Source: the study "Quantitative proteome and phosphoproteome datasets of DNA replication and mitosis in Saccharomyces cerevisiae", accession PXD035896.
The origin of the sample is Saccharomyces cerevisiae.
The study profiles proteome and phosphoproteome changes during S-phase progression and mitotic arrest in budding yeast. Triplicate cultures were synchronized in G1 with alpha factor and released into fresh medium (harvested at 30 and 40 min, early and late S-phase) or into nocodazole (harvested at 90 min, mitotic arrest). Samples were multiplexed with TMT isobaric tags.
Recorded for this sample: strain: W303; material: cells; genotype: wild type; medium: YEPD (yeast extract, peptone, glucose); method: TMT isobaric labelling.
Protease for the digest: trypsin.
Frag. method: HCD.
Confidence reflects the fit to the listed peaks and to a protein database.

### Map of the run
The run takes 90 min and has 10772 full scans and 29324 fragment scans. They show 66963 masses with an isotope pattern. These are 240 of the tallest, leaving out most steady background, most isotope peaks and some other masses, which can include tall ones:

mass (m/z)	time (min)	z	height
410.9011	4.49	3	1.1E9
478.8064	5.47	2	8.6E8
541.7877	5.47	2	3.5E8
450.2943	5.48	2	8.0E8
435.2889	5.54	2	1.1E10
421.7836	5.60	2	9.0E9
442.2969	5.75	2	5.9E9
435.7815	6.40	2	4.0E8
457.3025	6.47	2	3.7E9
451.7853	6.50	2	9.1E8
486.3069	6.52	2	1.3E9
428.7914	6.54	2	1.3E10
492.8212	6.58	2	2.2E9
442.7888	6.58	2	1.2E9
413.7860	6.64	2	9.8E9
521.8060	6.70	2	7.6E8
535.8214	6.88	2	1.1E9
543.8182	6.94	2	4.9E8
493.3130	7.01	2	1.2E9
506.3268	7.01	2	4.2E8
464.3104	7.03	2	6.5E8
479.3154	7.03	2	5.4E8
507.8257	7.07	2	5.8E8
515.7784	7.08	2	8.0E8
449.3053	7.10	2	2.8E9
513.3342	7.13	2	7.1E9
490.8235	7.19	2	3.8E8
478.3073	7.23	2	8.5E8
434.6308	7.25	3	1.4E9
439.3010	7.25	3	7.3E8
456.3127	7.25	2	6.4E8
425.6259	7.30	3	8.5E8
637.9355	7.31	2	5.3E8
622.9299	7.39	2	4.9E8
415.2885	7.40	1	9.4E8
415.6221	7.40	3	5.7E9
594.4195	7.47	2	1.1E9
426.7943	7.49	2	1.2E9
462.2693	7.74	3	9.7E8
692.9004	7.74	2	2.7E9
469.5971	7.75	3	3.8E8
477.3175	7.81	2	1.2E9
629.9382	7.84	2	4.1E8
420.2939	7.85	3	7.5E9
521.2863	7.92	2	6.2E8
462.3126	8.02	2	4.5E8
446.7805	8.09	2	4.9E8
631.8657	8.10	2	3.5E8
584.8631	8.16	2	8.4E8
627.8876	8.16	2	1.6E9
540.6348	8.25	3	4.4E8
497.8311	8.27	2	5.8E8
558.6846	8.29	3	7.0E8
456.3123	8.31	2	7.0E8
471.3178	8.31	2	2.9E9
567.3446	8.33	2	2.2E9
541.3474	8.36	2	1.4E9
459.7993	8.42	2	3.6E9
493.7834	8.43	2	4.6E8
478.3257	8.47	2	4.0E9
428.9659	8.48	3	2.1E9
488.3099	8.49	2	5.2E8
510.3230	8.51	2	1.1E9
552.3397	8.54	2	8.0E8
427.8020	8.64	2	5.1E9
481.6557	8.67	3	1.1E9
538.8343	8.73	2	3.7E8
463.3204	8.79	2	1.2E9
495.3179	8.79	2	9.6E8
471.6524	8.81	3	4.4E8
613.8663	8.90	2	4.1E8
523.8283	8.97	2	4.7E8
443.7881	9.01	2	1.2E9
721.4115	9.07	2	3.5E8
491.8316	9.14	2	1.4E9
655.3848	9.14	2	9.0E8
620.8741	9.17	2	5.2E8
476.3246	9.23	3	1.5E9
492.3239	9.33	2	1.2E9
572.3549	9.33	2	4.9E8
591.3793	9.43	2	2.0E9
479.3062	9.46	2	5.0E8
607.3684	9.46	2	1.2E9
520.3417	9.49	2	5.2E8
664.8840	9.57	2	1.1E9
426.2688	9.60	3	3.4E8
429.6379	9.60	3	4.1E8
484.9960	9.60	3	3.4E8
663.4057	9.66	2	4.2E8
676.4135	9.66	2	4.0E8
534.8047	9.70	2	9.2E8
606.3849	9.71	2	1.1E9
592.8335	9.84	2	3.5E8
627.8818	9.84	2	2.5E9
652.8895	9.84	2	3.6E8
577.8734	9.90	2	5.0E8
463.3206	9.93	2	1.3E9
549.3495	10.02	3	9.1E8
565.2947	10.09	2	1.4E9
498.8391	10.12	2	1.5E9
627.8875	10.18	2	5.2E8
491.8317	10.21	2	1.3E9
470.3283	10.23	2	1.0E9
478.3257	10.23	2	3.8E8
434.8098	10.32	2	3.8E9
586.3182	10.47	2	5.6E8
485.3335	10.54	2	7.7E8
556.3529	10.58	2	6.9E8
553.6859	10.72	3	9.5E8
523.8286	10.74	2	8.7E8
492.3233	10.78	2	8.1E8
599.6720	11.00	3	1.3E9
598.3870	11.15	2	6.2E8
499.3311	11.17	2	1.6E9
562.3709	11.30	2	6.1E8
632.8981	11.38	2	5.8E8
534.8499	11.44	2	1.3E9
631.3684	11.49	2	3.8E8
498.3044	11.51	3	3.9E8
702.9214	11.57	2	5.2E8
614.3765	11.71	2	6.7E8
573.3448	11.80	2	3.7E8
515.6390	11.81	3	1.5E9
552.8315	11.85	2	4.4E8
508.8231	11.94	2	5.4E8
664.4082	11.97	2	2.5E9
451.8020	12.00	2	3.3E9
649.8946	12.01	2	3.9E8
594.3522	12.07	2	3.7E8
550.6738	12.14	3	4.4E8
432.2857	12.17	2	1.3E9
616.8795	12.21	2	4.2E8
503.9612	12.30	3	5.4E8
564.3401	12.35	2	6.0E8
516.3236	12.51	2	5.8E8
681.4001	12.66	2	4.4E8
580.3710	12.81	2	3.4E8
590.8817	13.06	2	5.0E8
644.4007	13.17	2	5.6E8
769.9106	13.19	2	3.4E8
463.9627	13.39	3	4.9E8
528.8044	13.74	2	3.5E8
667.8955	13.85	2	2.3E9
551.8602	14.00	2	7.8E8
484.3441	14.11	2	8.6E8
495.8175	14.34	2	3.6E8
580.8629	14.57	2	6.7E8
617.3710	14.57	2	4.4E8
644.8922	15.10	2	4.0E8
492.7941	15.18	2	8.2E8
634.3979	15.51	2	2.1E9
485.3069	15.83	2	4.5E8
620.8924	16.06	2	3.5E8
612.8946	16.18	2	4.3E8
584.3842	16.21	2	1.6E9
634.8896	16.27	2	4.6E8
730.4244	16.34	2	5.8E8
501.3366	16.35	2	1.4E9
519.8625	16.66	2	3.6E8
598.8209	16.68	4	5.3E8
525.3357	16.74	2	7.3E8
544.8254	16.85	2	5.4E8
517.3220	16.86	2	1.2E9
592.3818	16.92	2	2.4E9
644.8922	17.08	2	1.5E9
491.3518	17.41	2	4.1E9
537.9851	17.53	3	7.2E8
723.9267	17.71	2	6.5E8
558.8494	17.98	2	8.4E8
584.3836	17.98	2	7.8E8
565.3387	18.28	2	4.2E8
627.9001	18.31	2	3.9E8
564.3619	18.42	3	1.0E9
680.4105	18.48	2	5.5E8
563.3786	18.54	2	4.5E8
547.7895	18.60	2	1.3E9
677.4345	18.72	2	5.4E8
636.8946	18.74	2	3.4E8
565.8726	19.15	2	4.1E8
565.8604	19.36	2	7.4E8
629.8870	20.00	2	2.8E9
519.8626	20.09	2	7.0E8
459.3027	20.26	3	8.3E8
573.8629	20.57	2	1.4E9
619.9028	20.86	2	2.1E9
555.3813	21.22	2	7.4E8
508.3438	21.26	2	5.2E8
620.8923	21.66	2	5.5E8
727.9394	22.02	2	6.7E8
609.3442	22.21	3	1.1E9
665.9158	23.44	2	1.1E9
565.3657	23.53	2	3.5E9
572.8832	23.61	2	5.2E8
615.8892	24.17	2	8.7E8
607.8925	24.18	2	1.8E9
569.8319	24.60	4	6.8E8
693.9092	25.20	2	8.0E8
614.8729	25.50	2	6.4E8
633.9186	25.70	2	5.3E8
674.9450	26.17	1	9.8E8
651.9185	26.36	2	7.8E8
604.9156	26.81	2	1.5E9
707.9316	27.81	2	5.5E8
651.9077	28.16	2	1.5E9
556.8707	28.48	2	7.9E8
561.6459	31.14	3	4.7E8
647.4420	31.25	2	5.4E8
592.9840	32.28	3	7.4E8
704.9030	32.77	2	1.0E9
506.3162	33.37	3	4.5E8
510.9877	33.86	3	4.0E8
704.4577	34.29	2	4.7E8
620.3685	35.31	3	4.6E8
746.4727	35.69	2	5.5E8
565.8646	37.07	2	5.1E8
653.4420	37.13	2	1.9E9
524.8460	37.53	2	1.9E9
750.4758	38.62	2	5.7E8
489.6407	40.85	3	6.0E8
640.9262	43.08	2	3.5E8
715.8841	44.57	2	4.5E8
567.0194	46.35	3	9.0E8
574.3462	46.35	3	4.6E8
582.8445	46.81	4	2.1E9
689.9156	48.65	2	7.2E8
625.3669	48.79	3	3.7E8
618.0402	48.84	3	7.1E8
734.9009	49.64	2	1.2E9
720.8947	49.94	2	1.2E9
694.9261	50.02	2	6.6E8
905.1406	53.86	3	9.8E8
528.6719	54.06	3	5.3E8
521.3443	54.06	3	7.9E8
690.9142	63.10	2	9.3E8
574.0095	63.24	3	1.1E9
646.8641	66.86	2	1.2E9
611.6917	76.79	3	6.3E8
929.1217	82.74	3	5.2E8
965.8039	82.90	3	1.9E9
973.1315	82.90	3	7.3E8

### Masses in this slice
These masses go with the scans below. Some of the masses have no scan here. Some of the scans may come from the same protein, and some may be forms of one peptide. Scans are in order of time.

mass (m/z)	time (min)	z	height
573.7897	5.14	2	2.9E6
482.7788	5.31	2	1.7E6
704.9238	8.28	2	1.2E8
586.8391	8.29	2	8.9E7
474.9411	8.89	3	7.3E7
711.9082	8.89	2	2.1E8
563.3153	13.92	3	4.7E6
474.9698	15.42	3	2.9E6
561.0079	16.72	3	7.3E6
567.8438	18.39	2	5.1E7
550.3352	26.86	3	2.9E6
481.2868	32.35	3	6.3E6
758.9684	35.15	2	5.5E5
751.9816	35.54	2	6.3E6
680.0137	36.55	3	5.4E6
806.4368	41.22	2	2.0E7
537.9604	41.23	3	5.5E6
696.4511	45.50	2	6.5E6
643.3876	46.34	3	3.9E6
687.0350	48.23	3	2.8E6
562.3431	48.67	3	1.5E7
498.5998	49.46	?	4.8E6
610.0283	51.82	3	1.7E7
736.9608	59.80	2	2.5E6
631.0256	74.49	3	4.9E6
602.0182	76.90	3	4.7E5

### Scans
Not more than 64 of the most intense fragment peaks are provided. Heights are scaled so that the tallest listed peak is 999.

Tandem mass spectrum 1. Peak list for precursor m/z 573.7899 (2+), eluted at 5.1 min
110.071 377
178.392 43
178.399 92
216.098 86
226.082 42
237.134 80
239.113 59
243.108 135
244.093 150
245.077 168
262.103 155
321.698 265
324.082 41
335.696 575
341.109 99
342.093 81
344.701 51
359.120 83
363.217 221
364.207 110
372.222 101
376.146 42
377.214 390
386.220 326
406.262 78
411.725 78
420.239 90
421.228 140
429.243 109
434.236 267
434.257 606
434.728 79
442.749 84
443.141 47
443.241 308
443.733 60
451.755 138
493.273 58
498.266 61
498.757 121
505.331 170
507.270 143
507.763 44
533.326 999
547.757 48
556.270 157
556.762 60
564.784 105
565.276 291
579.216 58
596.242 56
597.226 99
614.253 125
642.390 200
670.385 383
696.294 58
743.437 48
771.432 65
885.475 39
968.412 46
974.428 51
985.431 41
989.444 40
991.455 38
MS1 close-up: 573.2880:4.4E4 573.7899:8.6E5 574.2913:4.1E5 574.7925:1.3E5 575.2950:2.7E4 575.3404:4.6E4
Fragment assignments: 262.103 [y2+ +QD], 376.146 [y3+ +N], 614.253 [y5+ +HT], 434.257 [b1+ +(tmtpro)-E], 533.326 [b2+ +V], 670.385 [b3+ +H], 771.432 [b4+ +T], 386.220 [b4++], 885.475 [b5+ +N], 443.241 [b5++], 507.270 [b6++ +Q], 244.093 [y2-H2O+], 245.077 [y2-NH3+], 359.120 [y3-NH3+], 596.242 [y5-H2O+], 597.226 [y5-NH3+], 696.294 [y6-NH3+], 377.214 [b4-H2O++], 434.236 [b5-H2O++], 434.728 [b5-NH3++], 498.266 [b6-H2O++], 498.757 [b6-NH3++], 406.262 [a1+], 505.331 [a2+], 642.390 [a3+], 743.437 [a4+], 564.784 [precursor-H2O++], 565.276 [precursor-NH3++], 216.098 [int. TN], 237.134 [int. VH], 239.113 [int. HT], 243.108 [int. NQ], 110.071 [immonium H]
What it could be: {"(tmtpro)-EVHTNQD": "firm, 98%"}

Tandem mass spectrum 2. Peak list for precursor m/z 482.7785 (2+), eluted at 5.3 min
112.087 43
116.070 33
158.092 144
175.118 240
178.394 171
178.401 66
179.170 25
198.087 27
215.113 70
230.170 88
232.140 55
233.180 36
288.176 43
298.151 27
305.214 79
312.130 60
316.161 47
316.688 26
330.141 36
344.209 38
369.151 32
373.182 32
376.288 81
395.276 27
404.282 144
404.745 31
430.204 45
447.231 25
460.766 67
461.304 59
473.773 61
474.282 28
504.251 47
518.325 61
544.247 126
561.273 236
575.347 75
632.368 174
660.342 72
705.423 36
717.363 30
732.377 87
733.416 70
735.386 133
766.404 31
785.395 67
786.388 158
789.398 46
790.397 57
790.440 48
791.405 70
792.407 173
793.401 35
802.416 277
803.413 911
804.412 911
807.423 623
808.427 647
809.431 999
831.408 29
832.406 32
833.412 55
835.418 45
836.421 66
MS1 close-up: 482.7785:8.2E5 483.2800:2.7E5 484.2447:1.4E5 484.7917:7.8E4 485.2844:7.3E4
Fragment assignments: 175.118 [y1+ +R], 232.140 [y2+ +G], 447.231 [y5+ +GGT], 504.251 [y6+ +G], 561.273 [y7+ +G], 404.282 [b1+ +(tmtpro)-V], 461.304 [b2+ +G], 518.325 [b3+ +G], 575.347 [b4+ +G], 632.368 [b5+ +G], 733.416 [b6+ +T], 790.440 [b7+ +G], 158.092 [y1-NH3+], 215.113 [y2-NH3+], 316.161 [y3-NH3+], 373.182 [y4-NH3+], 430.204 [y5-NH3+], 544.247 [y7-NH3+], 376.288 [a1+], 705.423 [a6+], 473.773 [precursor-H2O++], 112.087 [immonium R-NH3], 305.214 [intact tag]
What it could be: {"(tmtpro)-VGGGGTGR": "firm, 99%"}

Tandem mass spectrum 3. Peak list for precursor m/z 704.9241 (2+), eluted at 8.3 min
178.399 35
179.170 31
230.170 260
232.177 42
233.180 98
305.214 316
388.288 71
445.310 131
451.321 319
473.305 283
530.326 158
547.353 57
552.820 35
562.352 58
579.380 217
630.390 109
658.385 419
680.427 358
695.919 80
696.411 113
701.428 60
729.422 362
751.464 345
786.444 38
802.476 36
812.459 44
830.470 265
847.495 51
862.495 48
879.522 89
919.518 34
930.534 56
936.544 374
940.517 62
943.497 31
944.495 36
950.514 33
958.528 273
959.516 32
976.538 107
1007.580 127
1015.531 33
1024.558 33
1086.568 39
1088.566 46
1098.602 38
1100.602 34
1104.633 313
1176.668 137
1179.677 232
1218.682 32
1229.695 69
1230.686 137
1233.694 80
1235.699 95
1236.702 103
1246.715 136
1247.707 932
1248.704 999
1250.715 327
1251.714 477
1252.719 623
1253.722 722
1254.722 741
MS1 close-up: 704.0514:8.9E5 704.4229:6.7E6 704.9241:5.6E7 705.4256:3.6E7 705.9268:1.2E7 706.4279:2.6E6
Fragment assignments: 451.321 [y1+ +K(tmtpro)], 579.380 [y2+ +Q], 680.427 [y3+ +T], 751.464 [y4+ +A], 879.522 [y5+ +Q], 936.544 [y6+ +G], 1007.580 [y7+ +A], 473.305 [b2+ +(tmtpro)-PA], 530.326 [b3+ +G], 658.385 [b4+ +Q], 729.422 [b5+ +A], 830.470 [b6+ +T], 958.528 [b7+ +Q], 562.352 [y2-NH3+], 862.495 [y5-NH3+], 919.518 [y6-NH3+], 812.459 [b6-H2O+], 940.517 [b7-H2O+], 445.310 [a2+], 630.390 [a4+], 701.428 [a5+], 802.476 [a6+], 930.534 [a7+], 695.919 [precursor-H2O++], 696.411 [precursor-NH3++], 305.214 [intact tag]
What it could be: {"(tmtpro)-PAGQATQK(tmtpro)": "firm, 99%"}

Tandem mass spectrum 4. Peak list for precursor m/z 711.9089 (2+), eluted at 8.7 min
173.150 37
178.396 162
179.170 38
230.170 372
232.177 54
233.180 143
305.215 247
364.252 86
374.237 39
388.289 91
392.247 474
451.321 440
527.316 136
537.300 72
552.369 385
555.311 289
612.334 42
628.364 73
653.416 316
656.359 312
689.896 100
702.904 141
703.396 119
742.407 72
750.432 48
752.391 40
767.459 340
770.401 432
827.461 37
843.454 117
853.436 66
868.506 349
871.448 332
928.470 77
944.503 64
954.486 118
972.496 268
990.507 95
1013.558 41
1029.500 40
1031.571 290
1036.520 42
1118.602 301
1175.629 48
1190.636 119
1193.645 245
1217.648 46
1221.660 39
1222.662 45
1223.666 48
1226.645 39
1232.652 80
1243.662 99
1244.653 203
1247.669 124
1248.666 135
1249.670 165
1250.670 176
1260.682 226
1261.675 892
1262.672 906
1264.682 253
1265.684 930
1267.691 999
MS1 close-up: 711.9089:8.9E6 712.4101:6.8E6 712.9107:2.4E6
Fragment assignments: 451.321 [y1+ +K(tmtpro)], 552.369 [y2+ +T], 653.416 [y3+ +T], 767.459 [y4+ +N], 868.506 [y5+ +T], 1031.571 [y6+ +Y], 392.247 [b1+ +(tmtpro)-S], 555.311 [b2+ +Y], 656.359 [b3+ +T], 770.401 [b4+ +N], 871.448 [b5+ +T], 972.496 [b6+ +T], 750.432 [y4-NH3+], 1013.558 [y6-H2O+], 537.300 [b2-H2O+], 752.391 [b4-H2O+], 853.436 [b5-H2O+], 954.486 [b6-H2O+], 364.252 [a1+], 527.316 [a2+], 628.364 [a3+], 742.407 [a4+], 843.454 [a5+], 944.503 [a6+], 702.904 [precursor-H2O++], 703.396 [precursor-NH3++], 305.215 [intact tag]
What it could be: {"(tmtpro)-SYTNTTK(tmtpro)": "firm, 99%"}

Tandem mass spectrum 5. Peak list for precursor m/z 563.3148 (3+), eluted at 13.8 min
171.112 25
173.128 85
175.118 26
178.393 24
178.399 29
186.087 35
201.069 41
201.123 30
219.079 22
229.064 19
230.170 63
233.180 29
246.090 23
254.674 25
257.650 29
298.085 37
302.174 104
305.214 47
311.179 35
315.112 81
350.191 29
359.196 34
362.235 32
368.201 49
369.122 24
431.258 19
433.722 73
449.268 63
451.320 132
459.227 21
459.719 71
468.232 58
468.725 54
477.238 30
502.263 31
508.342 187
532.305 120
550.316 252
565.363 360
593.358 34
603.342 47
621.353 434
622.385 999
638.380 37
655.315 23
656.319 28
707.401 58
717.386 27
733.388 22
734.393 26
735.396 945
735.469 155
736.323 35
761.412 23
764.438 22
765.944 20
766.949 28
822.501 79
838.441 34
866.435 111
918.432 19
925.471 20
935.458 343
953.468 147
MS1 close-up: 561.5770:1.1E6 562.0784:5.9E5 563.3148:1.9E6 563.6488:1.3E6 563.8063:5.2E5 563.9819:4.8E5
Fragment assignments: 451.320 [y1+ +K(tmtpro)], 508.342 [y2+ +G], 254.674 [y2++], 565.363 [y3+ +G], 622.385 [y4+ +G], 735.469 [y5+ +L], 822.501 [y6+ +S], 362.235 [b1+ +(tmtpro)-G], 449.268 [b2+ +S], 550.316 [b3+ +T], 621.353 [b4+ +A], 735.396 [b5+ +N], 866.435 [b6+ +M], 953.468 [b7+ +S], 431.258 [b2-H2O+], 532.305 [b3-H2O+], 603.342 [b4-H2O+], 717.386 [b5-H2O+], 935.458 [b7-H2O+], 593.358 [a4+], 707.401 [a5+], 838.441 [a6+], 925.471 [a7+], 171.112 [int. LG], 173.128 [int. SL-CO], 186.087 [int. AN], 201.069 [int. MS-H2O], 201.123 [int. SL], 219.079 [int. MS], 246.090 [int. NM], 305.214 [intact tag]
What it could be: {"(tmtpro)-GSTANMSLGGGK(tmtpro)": "firm, 99%"}

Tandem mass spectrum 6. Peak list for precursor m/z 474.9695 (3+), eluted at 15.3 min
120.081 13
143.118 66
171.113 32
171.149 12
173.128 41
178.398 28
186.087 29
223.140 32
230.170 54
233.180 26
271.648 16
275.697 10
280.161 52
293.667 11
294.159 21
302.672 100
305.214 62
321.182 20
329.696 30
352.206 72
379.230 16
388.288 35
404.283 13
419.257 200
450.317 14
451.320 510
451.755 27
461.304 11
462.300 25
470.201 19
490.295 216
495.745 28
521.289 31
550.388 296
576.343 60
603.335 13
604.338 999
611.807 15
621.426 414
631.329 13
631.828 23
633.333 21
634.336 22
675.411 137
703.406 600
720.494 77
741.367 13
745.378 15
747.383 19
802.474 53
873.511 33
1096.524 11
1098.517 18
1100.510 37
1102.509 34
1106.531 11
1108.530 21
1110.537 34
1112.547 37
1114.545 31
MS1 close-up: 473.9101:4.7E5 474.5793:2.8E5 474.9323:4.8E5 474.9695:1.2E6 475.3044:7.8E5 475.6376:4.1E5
Fragment assignments: 451.320 [y1+ +K(tmtpro)], 550.388 [y2+ +V], 275.697 [y2++], 621.426 [y3+ +A], 720.494 [y4+ +V], 419.257 [b1+ +(tmtpro)-N], 490.295 [b2+ +A], 604.338 [b3+ +N], 703.406 [b4+ +V], 802.474 [b5+ +V], 873.511 [b6+ +A], 462.300 [a2+], 576.343 [a3+], 675.411 [a4+], 143.118 [int. VA-CO], 171.113 [int. VA], 186.087 [int. AN], 305.214 [intact tag]
What it could be: {"(tmtpro)-NANVVAVK(tmtpro)": "firm, 99%"}

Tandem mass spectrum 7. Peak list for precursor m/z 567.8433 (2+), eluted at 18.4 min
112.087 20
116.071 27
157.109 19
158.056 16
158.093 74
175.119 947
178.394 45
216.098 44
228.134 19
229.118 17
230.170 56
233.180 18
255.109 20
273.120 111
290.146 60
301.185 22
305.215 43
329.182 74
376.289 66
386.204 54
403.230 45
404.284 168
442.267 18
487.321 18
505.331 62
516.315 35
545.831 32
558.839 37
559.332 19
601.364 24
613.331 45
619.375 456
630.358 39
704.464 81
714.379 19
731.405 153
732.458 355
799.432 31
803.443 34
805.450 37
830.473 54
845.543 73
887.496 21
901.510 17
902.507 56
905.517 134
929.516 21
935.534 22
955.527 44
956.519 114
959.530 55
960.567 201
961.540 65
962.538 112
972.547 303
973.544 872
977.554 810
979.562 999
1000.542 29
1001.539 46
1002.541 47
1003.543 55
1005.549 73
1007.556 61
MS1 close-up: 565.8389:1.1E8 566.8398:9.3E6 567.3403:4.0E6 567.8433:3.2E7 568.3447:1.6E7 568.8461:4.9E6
Fragment assignments: 175.119 [y1+ +R], 290.146 [y2+ +D], 403.230 [y3+ +I], 516.315 [y4+ +I], 630.358 [y5+ +N], 731.405 [y6+ +T], 404.284 [b1+ +(tmtpro)-V], 505.331 [b2+ +T], 619.375 [b3+ +N], 732.458 [b4+ +I], 845.543 [b5+ +I], 960.567 [b6+ +D], 157.109 [y1-H2O+], 158.093 [y1-NH3+], 273.120 [y2-NH3+], 386.204 [y3-NH3+], 613.331 [y5-NH3+], 714.379 [y6-NH3+], 487.321 [b2-H2O+], 601.364 [b3-H2O+], 376.289 [a1+], 704.464 [a4+], 558.839 [precursor-H2O++], 559.332 [precursor-NH3++], 329.182 [int. TNI], 442.267 [int. TNII], 112.087 [immonium R-NH3], 305.215 [intact tag]
What it could be: {"(tmtpro)-VTNIIDR": "tentative, 50%", "(tmtpro)-VTNILDR": "tentative, 50%"}

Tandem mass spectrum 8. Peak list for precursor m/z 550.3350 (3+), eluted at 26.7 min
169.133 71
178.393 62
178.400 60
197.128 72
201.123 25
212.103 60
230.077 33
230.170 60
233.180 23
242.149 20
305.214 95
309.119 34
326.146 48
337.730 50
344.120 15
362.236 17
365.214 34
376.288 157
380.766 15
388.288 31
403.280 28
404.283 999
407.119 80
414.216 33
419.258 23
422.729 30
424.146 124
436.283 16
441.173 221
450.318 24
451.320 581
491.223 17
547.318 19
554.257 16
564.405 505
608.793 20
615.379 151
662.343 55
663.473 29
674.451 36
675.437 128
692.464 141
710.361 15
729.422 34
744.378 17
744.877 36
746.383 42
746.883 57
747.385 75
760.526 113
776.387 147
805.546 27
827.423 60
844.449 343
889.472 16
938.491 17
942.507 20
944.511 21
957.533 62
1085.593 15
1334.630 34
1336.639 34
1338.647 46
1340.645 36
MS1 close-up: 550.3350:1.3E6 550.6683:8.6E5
Fragment assignments: 451.320 [y1+ +K(tmtpro)], 564.405 [y2+ +L], 692.464 [y3+ +Q], 805.546 [y4+ +L], 403.280 [y4++], 404.283 [b1+ +(tmtpro)-V], 615.379 [b3+ +PN], 729.422 [b4+ +N], 844.449 [b5+ +D], 957.533 [b6+ +L], 1085.593 [b7+ +Q], 674.451 [y3-H2O+], 675.437 [y3-NH3+], 827.423 [b5-NH3+], 376.288 [a1+], 212.103 [int. PN], 230.077 [int. ND], 242.149 [int. LQ], 326.146 [int. PNN], 344.120 [int. NND], 441.173 [int. PNND], 554.257 [int. PNNDL], 305.214 [intact tag]
What it could be: {"(tmtpro)-VPNNDLQLK(tmtpro)": "firm, 99%"}

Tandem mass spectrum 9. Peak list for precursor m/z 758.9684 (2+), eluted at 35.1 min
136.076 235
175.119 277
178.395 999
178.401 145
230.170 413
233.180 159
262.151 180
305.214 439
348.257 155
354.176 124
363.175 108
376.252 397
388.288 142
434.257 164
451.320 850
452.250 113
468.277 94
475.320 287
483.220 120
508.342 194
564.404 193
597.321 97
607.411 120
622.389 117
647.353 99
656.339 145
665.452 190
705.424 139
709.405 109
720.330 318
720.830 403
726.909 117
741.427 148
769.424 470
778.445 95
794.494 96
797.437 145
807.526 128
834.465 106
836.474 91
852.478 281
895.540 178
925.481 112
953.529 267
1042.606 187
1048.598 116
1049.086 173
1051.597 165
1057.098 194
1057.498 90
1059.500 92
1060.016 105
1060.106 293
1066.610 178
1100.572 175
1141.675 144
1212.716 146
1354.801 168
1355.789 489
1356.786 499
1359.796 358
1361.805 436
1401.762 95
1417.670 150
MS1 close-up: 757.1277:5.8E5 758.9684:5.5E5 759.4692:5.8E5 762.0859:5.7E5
Fragment assignments: 451.320 [y1+ +K(tmtpro)], 564.404 [y2+ +L], 665.452 [y3+ +T], 794.494 [y4+ +E], 895.540 [y5+ +T], 1042.606 [y6+ +F], 1141.675 [y7+ +V], 376.252 [b1+ +(tmtpro)-A], 475.320 [b2+ +V], 622.389 [b3+ +F], 852.478 [b5+ +TE], 953.529 [b6+ +T], 1066.610 [b7+ +L], 705.424 [b4-H2O+], 834.465 [b5-H2O+], 1048.598 [b7-H2O+], 348.257 [a1+], 305.214 [intact tag]
What it could be: {"(tmtpro)-AVFTETLK(tmtpro)": "firm, 99%"}

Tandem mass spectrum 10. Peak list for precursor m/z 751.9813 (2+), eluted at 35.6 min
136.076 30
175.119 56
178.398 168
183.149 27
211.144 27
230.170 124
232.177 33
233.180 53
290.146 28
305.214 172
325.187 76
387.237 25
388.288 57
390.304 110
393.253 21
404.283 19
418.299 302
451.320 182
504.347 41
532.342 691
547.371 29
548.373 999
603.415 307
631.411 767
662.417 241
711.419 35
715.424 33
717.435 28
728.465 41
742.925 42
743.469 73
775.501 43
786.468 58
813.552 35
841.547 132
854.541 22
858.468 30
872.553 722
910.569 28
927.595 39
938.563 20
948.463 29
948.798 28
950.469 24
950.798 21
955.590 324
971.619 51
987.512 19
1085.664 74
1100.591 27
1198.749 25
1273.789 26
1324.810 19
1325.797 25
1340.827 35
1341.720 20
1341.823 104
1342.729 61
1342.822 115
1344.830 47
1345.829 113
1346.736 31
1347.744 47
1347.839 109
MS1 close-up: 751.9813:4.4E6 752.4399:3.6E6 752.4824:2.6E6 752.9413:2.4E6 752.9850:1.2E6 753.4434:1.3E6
Fragment assignments: 451.320 [y1+ +K(tmtpro)], 548.373 [y2+ +P], 662.417 [y3+ +N], 775.501 [y4+ +L], 872.553 [y5+ +P], 971.619 [y6+ +V], 1085.664 [y7+ +N], 418.299 [b1+ +(tmtpro)-L], 532.342 [b2+ +N], 631.411 [b3+ +V], 728.465 [b4+ +P], 841.547 [b5+ +L], 955.590 [b6+ +N], 938.563 [b6-NH3+], 390.304 [a1+], 504.347 [a2+], 603.415 [a3+], 813.552 [a5+], 927.595 [a6+], 743.469 [precursor-NH3++], 183.149 [int. PL-CO], 211.144 [int. PL], 325.187 [int. PLN], 305.214 [intact tag]
What it could be: {"(tmtpro)-LNVPLNPK(tmtpro)": "firm, 99%"}

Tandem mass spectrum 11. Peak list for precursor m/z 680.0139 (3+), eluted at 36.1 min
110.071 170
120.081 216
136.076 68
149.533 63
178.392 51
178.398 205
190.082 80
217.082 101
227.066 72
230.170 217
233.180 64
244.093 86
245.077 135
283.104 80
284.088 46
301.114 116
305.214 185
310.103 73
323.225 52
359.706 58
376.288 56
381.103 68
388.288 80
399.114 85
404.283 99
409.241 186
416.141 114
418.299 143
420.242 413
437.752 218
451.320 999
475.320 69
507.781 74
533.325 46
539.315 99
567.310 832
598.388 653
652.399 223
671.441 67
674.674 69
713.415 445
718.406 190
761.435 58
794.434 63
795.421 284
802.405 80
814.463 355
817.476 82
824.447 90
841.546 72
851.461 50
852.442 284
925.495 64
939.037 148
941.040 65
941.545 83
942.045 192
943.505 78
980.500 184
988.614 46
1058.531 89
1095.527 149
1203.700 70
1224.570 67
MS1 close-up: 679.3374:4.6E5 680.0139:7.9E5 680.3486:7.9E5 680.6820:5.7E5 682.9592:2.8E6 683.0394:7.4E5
Fragment assignments: 451.320 [y1+ +K(tmtpro)], 598.388 [y2+ +F], 713.415 [y3+ +D], 814.463 [y4+ +T], 943.505 [y5+ +E], 1058.531 [y6+ +D], 420.242 [b1+ +(tmtpro)-D], 567.310 [b2+ +F], 795.421 [b4+ +LN(deam)], 852.442 [b5+ +G], 980.500 [b6+ +Q], 1095.527 [b7+ +D], 1224.570 [b8+ +E], 925.495 [y5-H2O+], 539.315 [a2+], 652.399 [a3+], 824.447 [a5+], 217.082 [int. TD], 227.066 [int. DE-H2O], 244.093 [int. QD], 245.077 [int. DE], 301.114 [int. N(deam)GQ], 416.141 [int. N(deam)GQD], 120.081 [immonium F], 305.214 [intact tag]
What it could be: {"(tmtpro)-DFLN(deam)GQDETDFK(tmtpro)": "good, 95%"}

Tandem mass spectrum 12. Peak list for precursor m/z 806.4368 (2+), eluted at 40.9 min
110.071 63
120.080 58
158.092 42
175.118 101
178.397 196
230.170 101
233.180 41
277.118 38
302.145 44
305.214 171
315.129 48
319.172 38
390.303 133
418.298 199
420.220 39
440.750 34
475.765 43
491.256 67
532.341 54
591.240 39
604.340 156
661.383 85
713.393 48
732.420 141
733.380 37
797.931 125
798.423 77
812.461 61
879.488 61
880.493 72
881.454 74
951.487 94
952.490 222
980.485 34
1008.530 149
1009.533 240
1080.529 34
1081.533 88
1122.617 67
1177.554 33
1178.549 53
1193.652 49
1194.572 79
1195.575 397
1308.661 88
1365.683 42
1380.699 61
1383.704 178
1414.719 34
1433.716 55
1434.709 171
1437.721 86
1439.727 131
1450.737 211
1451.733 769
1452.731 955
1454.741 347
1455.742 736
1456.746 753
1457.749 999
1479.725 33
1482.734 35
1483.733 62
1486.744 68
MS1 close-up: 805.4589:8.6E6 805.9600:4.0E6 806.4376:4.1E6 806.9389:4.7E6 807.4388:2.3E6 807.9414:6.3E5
Fragment assignments: 175.118 [y1+ +R], 319.172 [y3+ +SG], 420.220 [y4+ +T], 491.256 [y5+ +A], 604.340 [y6+ +I], 733.380 [y7+ +E], 951.487 [y9+ +AF], 1080.529 [y10+ +E], 1194.572 [y11+ +N], 418.298 [b1+ +(tmtpro)-I], 532.341 [b2+ +N], 661.383 [b3+ +E], 732.420 [b4+ +A], 879.488 [b5+ +F], 1008.530 [b6+ +E], 158.092 [y1-NH3+], 302.145 [y3-NH3+], 1177.554 [y11-NH3+], 390.303 [a1+], 120.080 [immonium F], 305.214 [intact tag]
What it could be: {"(tmtpro)-INEAFEIATSGR": "firm, 99%"}

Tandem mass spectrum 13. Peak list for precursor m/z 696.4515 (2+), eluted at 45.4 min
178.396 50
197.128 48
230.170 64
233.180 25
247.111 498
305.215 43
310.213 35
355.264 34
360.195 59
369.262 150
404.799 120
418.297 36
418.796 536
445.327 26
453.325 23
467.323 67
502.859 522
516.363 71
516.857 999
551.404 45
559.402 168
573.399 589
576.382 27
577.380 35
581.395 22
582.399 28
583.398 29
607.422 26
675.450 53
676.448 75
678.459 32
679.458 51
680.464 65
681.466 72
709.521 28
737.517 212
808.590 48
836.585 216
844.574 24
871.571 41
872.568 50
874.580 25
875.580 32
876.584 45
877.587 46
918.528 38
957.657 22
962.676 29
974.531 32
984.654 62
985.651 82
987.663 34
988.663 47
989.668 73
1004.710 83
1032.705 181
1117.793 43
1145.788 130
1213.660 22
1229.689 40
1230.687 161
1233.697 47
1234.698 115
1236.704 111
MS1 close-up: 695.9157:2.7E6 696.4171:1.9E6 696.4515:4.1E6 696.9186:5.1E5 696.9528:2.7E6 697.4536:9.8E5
Fragment assignments: 247.111 [y2+ +PM], 360.195 [y3+ +L], 737.517 [b1+ +(tmtpro)-K(tmtpro)], 836.585 [b2+ +V], 1032.705 [b4+ +PV], 516.857 [b4++], 1145.788 [b5+ +L], 573.399 [b5++], 709.521 [a1+], 808.590 [a2+], 1004.710 [a4+], 1117.793 [a5+], 197.128 [int. VP], 310.213 [int. PVL], 305.215 [intact tag]
What it could be: {"(tmtpro)-K(tmtpro)VPVLPM": "fair, 80%", "something else": "speculative, 20%"}

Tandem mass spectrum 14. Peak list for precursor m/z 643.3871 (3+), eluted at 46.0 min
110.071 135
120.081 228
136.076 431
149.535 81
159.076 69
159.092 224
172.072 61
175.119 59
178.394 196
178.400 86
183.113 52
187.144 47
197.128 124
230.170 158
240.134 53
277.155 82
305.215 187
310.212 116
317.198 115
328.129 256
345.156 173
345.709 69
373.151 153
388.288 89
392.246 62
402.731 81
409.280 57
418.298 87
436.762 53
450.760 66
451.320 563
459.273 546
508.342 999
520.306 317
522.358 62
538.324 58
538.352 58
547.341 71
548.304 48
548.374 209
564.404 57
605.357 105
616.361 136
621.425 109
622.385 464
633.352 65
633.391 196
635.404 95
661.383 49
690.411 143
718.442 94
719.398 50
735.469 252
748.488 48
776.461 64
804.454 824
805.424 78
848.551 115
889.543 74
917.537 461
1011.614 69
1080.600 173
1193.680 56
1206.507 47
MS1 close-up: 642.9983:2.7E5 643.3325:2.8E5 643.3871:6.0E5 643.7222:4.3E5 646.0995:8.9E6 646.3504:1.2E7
Fragment assignments: 451.320 [y1+ +K(tmtpro)], 508.342 [y2+ +G], 622.385 [y3+ +N], 735.469 [y4+ +L], 848.551 [y5+ +L], 1011.614 [y6+ +Y], 392.246 [b1+ +(tmtpro)-S], 520.306 [b2+ +Q], 633.391 [b3+ +I], 690.411 [b4+ +G], 804.454 [b5+ +N], 917.537 [b6+ +I], 1080.600 [b7+ +Y], 1193.680 [b8+ +L], 605.357 [y3-NH3+], 718.442 [y4-NH3+], 616.361 [b3-NH3+], 776.461 [a5+], 889.543 [a6+], 172.072 [int. GN], 277.155 [int. IY], 136.076 [immonium Y], 305.215 [intact tag]
What it could be: {"(tmtpro)-SQIGNIYLLNGK(tmtpro)": "firm, 99%"}

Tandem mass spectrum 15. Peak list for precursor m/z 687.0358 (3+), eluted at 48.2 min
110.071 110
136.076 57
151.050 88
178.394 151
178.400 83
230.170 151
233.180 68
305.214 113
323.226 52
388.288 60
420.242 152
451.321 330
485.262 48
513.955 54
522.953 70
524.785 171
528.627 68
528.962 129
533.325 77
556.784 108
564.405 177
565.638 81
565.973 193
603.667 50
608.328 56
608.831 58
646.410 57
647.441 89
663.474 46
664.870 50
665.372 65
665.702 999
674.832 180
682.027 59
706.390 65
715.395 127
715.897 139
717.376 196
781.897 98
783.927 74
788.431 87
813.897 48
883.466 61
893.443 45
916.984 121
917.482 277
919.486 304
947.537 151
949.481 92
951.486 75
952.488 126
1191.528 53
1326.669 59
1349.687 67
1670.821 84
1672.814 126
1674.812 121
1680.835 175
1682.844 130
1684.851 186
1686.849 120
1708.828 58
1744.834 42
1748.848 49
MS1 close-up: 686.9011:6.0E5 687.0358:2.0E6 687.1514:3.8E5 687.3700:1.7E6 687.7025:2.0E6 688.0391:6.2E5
Fragment assignments: 451.321 [y1+ +K(tmtpro)], 556.784 [y6++], 420.242 [b1+ +(tmtpro)-D], 533.325 [b2+ +I], 646.410 [b3+ +L], 947.537 [b6+ +SVD], 647.441 [y3-CH4SO+], 524.785 [y6-CH4SO++], 1349.687 [y9-CH4SO+], 665.702 [precursor-CH4SO+++], 136.076 [immonium Y], 305.214 [intact tag]
What it could be: {"(tmtpro)-DILSVDYTDIM(ox)K(tmtpro) with a sodium ion in place of a proton (+21.982 Da); the site is not settled": "tentative, 40%", "something else": "tentative, 60%"}

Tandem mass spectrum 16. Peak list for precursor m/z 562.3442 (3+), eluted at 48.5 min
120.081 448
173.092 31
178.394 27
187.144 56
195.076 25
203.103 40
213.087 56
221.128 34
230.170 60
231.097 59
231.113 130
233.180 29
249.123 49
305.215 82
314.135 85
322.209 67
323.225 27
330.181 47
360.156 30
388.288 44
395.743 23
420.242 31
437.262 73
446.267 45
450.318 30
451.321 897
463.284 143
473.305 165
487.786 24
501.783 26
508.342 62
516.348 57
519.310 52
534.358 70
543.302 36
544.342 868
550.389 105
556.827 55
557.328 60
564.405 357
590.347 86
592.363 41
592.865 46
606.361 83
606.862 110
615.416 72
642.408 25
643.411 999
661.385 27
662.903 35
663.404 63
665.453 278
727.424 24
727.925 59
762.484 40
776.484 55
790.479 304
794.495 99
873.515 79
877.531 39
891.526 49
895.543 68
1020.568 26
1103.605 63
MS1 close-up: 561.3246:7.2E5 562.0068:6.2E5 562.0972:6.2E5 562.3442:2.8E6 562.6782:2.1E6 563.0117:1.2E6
Relative to scan 9, the neutral mass is about 168.09 Da heavier. Recurring here: that scan's y1+, y2+, y3+, y4+ and y5+. Shifted by that mass: scan 9's b1+ to 544.342 (b3+ here), b2+ to 643.411 (b4+ here), b3+ to 790.479 (b5+ here), b5+ to 1020.568 (b7+ here).
Fragment assignments: 451.321 [y1+ +K(tmtpro)], 564.405 [y2+ +L], 665.453 [y3+ +T], 794.495 [y4+ +E], 895.543 [y5+ +T], 606.862 [y8++ +AVF], 473.305 [b2+ +(tmtpro)-PA], 544.342 [b3+ +A], 643.411 [b4+ +V], 790.479 [b5+ +F], 891.526 [b6+ +T], 1020.568 [b7+ +E], 776.484 [y4-H2O+], 877.531 [y5-H2O+], 873.515 [b6-H2O+], 1103.605 [b8-H2O+], 516.348 [a3+], 615.416 [a4+], 762.484 [a5+], 203.103 [int. TE-CO], 213.087 [int. TE-H2O], 221.128 [int. FT-CO], 231.097 [int. TE], 231.113 [int. FT-H2O], 249.123 [int. FT], 120.081 [immonium F], 305.215 [intact tag]
What it could be: {"(tmtpro)-PAAVFTETLK(tmtpro)": "firm, 99%"}

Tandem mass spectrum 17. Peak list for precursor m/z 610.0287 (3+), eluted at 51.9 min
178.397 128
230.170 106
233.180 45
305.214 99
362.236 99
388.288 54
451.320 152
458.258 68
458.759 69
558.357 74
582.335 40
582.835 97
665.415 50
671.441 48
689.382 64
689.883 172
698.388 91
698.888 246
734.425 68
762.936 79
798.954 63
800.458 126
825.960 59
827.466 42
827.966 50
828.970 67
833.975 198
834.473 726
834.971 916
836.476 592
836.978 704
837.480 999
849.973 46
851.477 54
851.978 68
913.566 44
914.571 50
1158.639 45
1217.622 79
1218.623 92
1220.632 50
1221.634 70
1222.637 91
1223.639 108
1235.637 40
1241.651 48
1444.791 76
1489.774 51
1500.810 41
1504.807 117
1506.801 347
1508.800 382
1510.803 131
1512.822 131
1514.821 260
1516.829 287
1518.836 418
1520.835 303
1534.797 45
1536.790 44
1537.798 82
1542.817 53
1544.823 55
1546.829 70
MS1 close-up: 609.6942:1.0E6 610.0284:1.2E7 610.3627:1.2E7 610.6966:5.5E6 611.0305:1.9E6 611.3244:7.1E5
Fragment assignments: 451.320 [y1+ +K(tmtpro)], 665.415 [y3+ +VD], 458.258 [y5++ +VE(na)], 362.236 [b1+ +(tmtpro)-G], 558.357 [b3+ +PV], 671.441 [b4+ +L], 913.566 [b6+ +LE], 305.214 [intact tag], 458.759 [y5++ isotope], 914.571 [b6+ isotope]
What it could be: {"(tmtpro)-GPVLLEVEVDK(tmtpro) and a sodium ion in place of a proton (+21.982 Da), position not fixed by the fragments": "tentative, 40%", "something else": "tentative, 60%"}

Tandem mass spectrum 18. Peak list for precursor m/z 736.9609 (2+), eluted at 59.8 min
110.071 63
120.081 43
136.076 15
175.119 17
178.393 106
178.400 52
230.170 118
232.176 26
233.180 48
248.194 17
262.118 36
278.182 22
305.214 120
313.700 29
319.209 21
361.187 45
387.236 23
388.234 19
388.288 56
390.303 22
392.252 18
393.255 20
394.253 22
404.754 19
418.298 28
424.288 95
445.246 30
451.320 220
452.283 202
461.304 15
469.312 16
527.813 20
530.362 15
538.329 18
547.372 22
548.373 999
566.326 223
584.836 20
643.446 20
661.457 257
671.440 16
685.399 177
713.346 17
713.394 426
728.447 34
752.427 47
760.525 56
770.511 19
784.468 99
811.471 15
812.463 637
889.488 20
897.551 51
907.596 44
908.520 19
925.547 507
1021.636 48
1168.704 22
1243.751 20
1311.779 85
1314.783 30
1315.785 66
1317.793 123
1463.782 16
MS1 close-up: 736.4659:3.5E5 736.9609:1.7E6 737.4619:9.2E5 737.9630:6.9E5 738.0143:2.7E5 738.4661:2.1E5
Fragment assignments: 451.320 [y1+ +K(tmtpro)], 548.373 [y2+ +P], 661.457 [y3+ +L], 760.525 [y4+ +V], 907.596 [y5+ +F], 1021.636 [y6+ +N], 452.283 [b1+ +(tmtpro)-F], 566.326 [b2+ +N], 713.394 [b3+ +F], 812.463 [b4+ +V], 925.547 [b5+ +L], 530.362 [y2-H2O+], 643.446 [y3-H2O+], 908.520 [b5-NH3+], 424.288 [a1+], 538.329 [a2+], 685.399 [a3+], 784.468 [a4+], 897.551 [a5+], 728.447 [precursor-NH3++], 262.118 [int. NF], 361.187 [int. NFV], 120.081 [immonium F], 305.214 [intact tag]
What it could be: {"(tmtpro)-FNFVLPK(tmtpro)": "firm, 99%"}

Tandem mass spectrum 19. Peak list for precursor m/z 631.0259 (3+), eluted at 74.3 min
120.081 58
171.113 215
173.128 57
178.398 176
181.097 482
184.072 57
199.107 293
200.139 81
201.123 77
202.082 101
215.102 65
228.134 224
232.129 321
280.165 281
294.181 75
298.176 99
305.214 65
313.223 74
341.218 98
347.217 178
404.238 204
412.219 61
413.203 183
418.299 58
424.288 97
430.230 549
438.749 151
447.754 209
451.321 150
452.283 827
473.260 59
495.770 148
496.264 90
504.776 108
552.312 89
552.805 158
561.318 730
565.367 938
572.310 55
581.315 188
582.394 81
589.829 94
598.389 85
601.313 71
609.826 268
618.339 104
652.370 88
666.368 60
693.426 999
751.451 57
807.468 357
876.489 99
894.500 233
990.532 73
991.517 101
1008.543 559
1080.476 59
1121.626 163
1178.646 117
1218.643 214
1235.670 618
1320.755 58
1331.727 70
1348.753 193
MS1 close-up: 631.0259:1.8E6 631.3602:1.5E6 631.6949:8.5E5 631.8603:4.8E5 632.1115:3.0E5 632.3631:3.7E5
Fragment assignments: 232.129 [y2+ +VN], 430.230 [y4+ +PT], 452.283 [b1+ +(tmtpro)-F], 565.367 [b2+ +L], 693.426 [b3+ +Q], 807.468 [b4+ +N], 894.500 [b5+ +S], 1008.543 [b6+ +N], 1121.626 [b7+ +L], 1178.646 [b8+ +G], 1235.670 [b9+ +G], 1348.753 [b10+ +I], 215.102 [y2-NH3+], 412.219 [y4-H2O+], 413.203 [y4-NH3+], 876.489 [b5-H2O+], 990.532 [b6-H2O+], 991.517 [b6-NH3+], 1218.643 [b9-NH3+], 1331.727 [b10-NH3+], 424.288 [a1+], 1320.755 [a10+], 171.113 [int. LG], 173.128 [int. TV-CO], 181.097 [int. PT-H2O], 184.072 [int. NS-H2O], 199.107 [int. PT], 200.139 [int. NL-CO], 201.123 [int. TV], 202.082 [int. NS], 228.134 [int. NL], 280.165 [int. PTV-H2O], 298.176 [int. PTV], 341.218 [int. LGGI], 120.081 [immonium F], 305.214 [intact tag]
What it could be: {"(tmtpro)-FLQNSNLGGIIPTVN": "firm, 99%"}

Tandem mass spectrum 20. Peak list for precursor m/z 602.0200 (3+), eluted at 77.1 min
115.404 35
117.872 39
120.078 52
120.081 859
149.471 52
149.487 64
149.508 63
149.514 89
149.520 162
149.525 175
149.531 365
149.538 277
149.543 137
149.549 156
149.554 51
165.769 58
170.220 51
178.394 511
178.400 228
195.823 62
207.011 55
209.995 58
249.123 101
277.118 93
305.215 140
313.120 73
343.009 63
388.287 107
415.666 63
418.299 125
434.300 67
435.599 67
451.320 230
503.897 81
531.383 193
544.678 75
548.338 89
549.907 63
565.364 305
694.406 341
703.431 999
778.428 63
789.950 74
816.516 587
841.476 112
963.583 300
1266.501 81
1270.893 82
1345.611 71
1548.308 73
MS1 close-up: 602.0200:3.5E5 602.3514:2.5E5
Fragment assignments: 451.320 [y1+ +K(tmtpro)], 565.364 [y2+ +N], 694.406 [y3+ +E], 841.476 [y4+ +F], 418.299 [b1+ +(tmtpro)-L], 531.383 [b2+ +I], 703.431 [b4+ +GD], 816.516 [b5+ +L], 963.583 [b6+ +F], 548.338 [y2-NH3+], 249.123 [int. FE-CO], 277.118 [int. FE], 120.081 [immonium F], 305.215 [intact tag]
What it could be: {"(tmtpro)-LIGDLFFENK(tmtpro)": "firm, 99%"}

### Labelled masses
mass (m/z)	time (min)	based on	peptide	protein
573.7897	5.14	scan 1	(tmtpro)-EVHTNQD	TY1B-ER1 (or a close relative)
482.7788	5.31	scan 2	(tmtpro)-VGGGGTGR	RPL4A (or a close relative)
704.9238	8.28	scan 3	(tmtpro)-PAGQATQK(tmtpro)	RPL4A (or a close relative)
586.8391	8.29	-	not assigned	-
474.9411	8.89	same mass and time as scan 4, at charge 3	(tmtpro)-SYTNTTK(tmtpro)	TY1B-ER1 (or a close relative)
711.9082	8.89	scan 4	(tmtpro)-SYTNTTK(tmtpro)	TY1B-ER1 (or a close relative)
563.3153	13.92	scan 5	(tmtpro)-GSTANMSLGGGK(tmtpro)	PRB1
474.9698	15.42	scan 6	(tmtpro)-NANVVAVK(tmtpro)	PRB1
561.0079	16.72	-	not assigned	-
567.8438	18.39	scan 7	(tmtpro)-VTNIIDR (I or L uncertain)	TY1B-ER1 (or a close relative)
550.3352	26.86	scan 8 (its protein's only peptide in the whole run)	(tmtpro)-VPNNDLQLK(tmtpro)	RRF1 (rests on one peptide)
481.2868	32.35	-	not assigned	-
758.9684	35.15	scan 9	(tmtpro)-AVFTETLK(tmtpro)	RPL4A
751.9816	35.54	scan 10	(tmtpro)-LNVPLNPK(tmtpro)	TY1B-ER1 (or a close relative)
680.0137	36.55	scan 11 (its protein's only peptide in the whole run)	(tmtpro)-DFLN(deam)GQDETDFK(tmtpro)	HSP31 (rests on one peptide)
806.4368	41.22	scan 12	(tmtpro)-INEAFEIATSGR	ILV2
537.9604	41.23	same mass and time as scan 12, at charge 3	(tmtpro)-INEAFEIATSGR	ILV2
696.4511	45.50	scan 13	(tmtpro)-K(tmtpro)VPVLPM (uncertain)	ILV2, if the peptide is right
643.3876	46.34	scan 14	(tmtpro)-SQIGNIYLLNGK(tmtpro)	TY1B-ER1 (or a close relative)
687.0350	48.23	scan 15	(tmtpro)-DILSVDYTDIM(ox)K(tmtpro) and a sodium ion in place of a proton (+21.982 Da), position not fixed by the fragments (only a guess)	TY1B-ER1 (or a close relative), if the peptide is right
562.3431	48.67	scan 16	(tmtpro)-PAAVFTETLK(tmtpro)	RPL4A
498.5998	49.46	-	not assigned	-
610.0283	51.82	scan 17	(tmtpro)-GPVLLEVEVDK(tmtpro) with a sodium ion in place of a proton (+21.982 Da); the site is not settled (only a guess)	ILV2, if the peptide is right
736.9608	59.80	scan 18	(tmtpro)-FNFVLPK(tmtpro)	ILV2
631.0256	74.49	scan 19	(tmtpro)-FLQNSNLGGIIPTVN	TY1B-ER1 (or a close relative)
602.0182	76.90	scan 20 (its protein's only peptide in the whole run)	(tmtpro)-LIGDLFFENK(tmtpro)	MSS2 (rests on one peptide)

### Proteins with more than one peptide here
- Scans 1, 4, 7, 10, 14 and 19: 6 peptides of Transposon Ty1-ER1 Gag-Pol polyprotein (TY1B-ER1, Q03612). These scans cover residues 25-31, 191-205, 290-296, 373-379, 1496-1503 and 1621-1632 of its 1755 residues. Each could also come from a close relative. Scan 15 may belong here too.
- Scans 2, 3, 9 and 16: 4 peptides of Large ribosomal subunit protein uL4A (RPL4A, P10664). These scans cover residues 77-84, 301-308 and 351-360 of its 362 residues. 2 of the peptides could also come from a close relative.
- Scans 5 and 6: 2 peptides of Cerevisin (PRB1, P09232). These scans cover residues 375-382 and 419-430 of its 635 residues.
- Scans 12 and 18: 2 peptides of Acetolactate synthase catalytic subunit, mitochondrial (ILV2, P07342). These scans cover residues 131-137 and 230-241 of its 687 residues. Scans 13 and 17 may belong here too.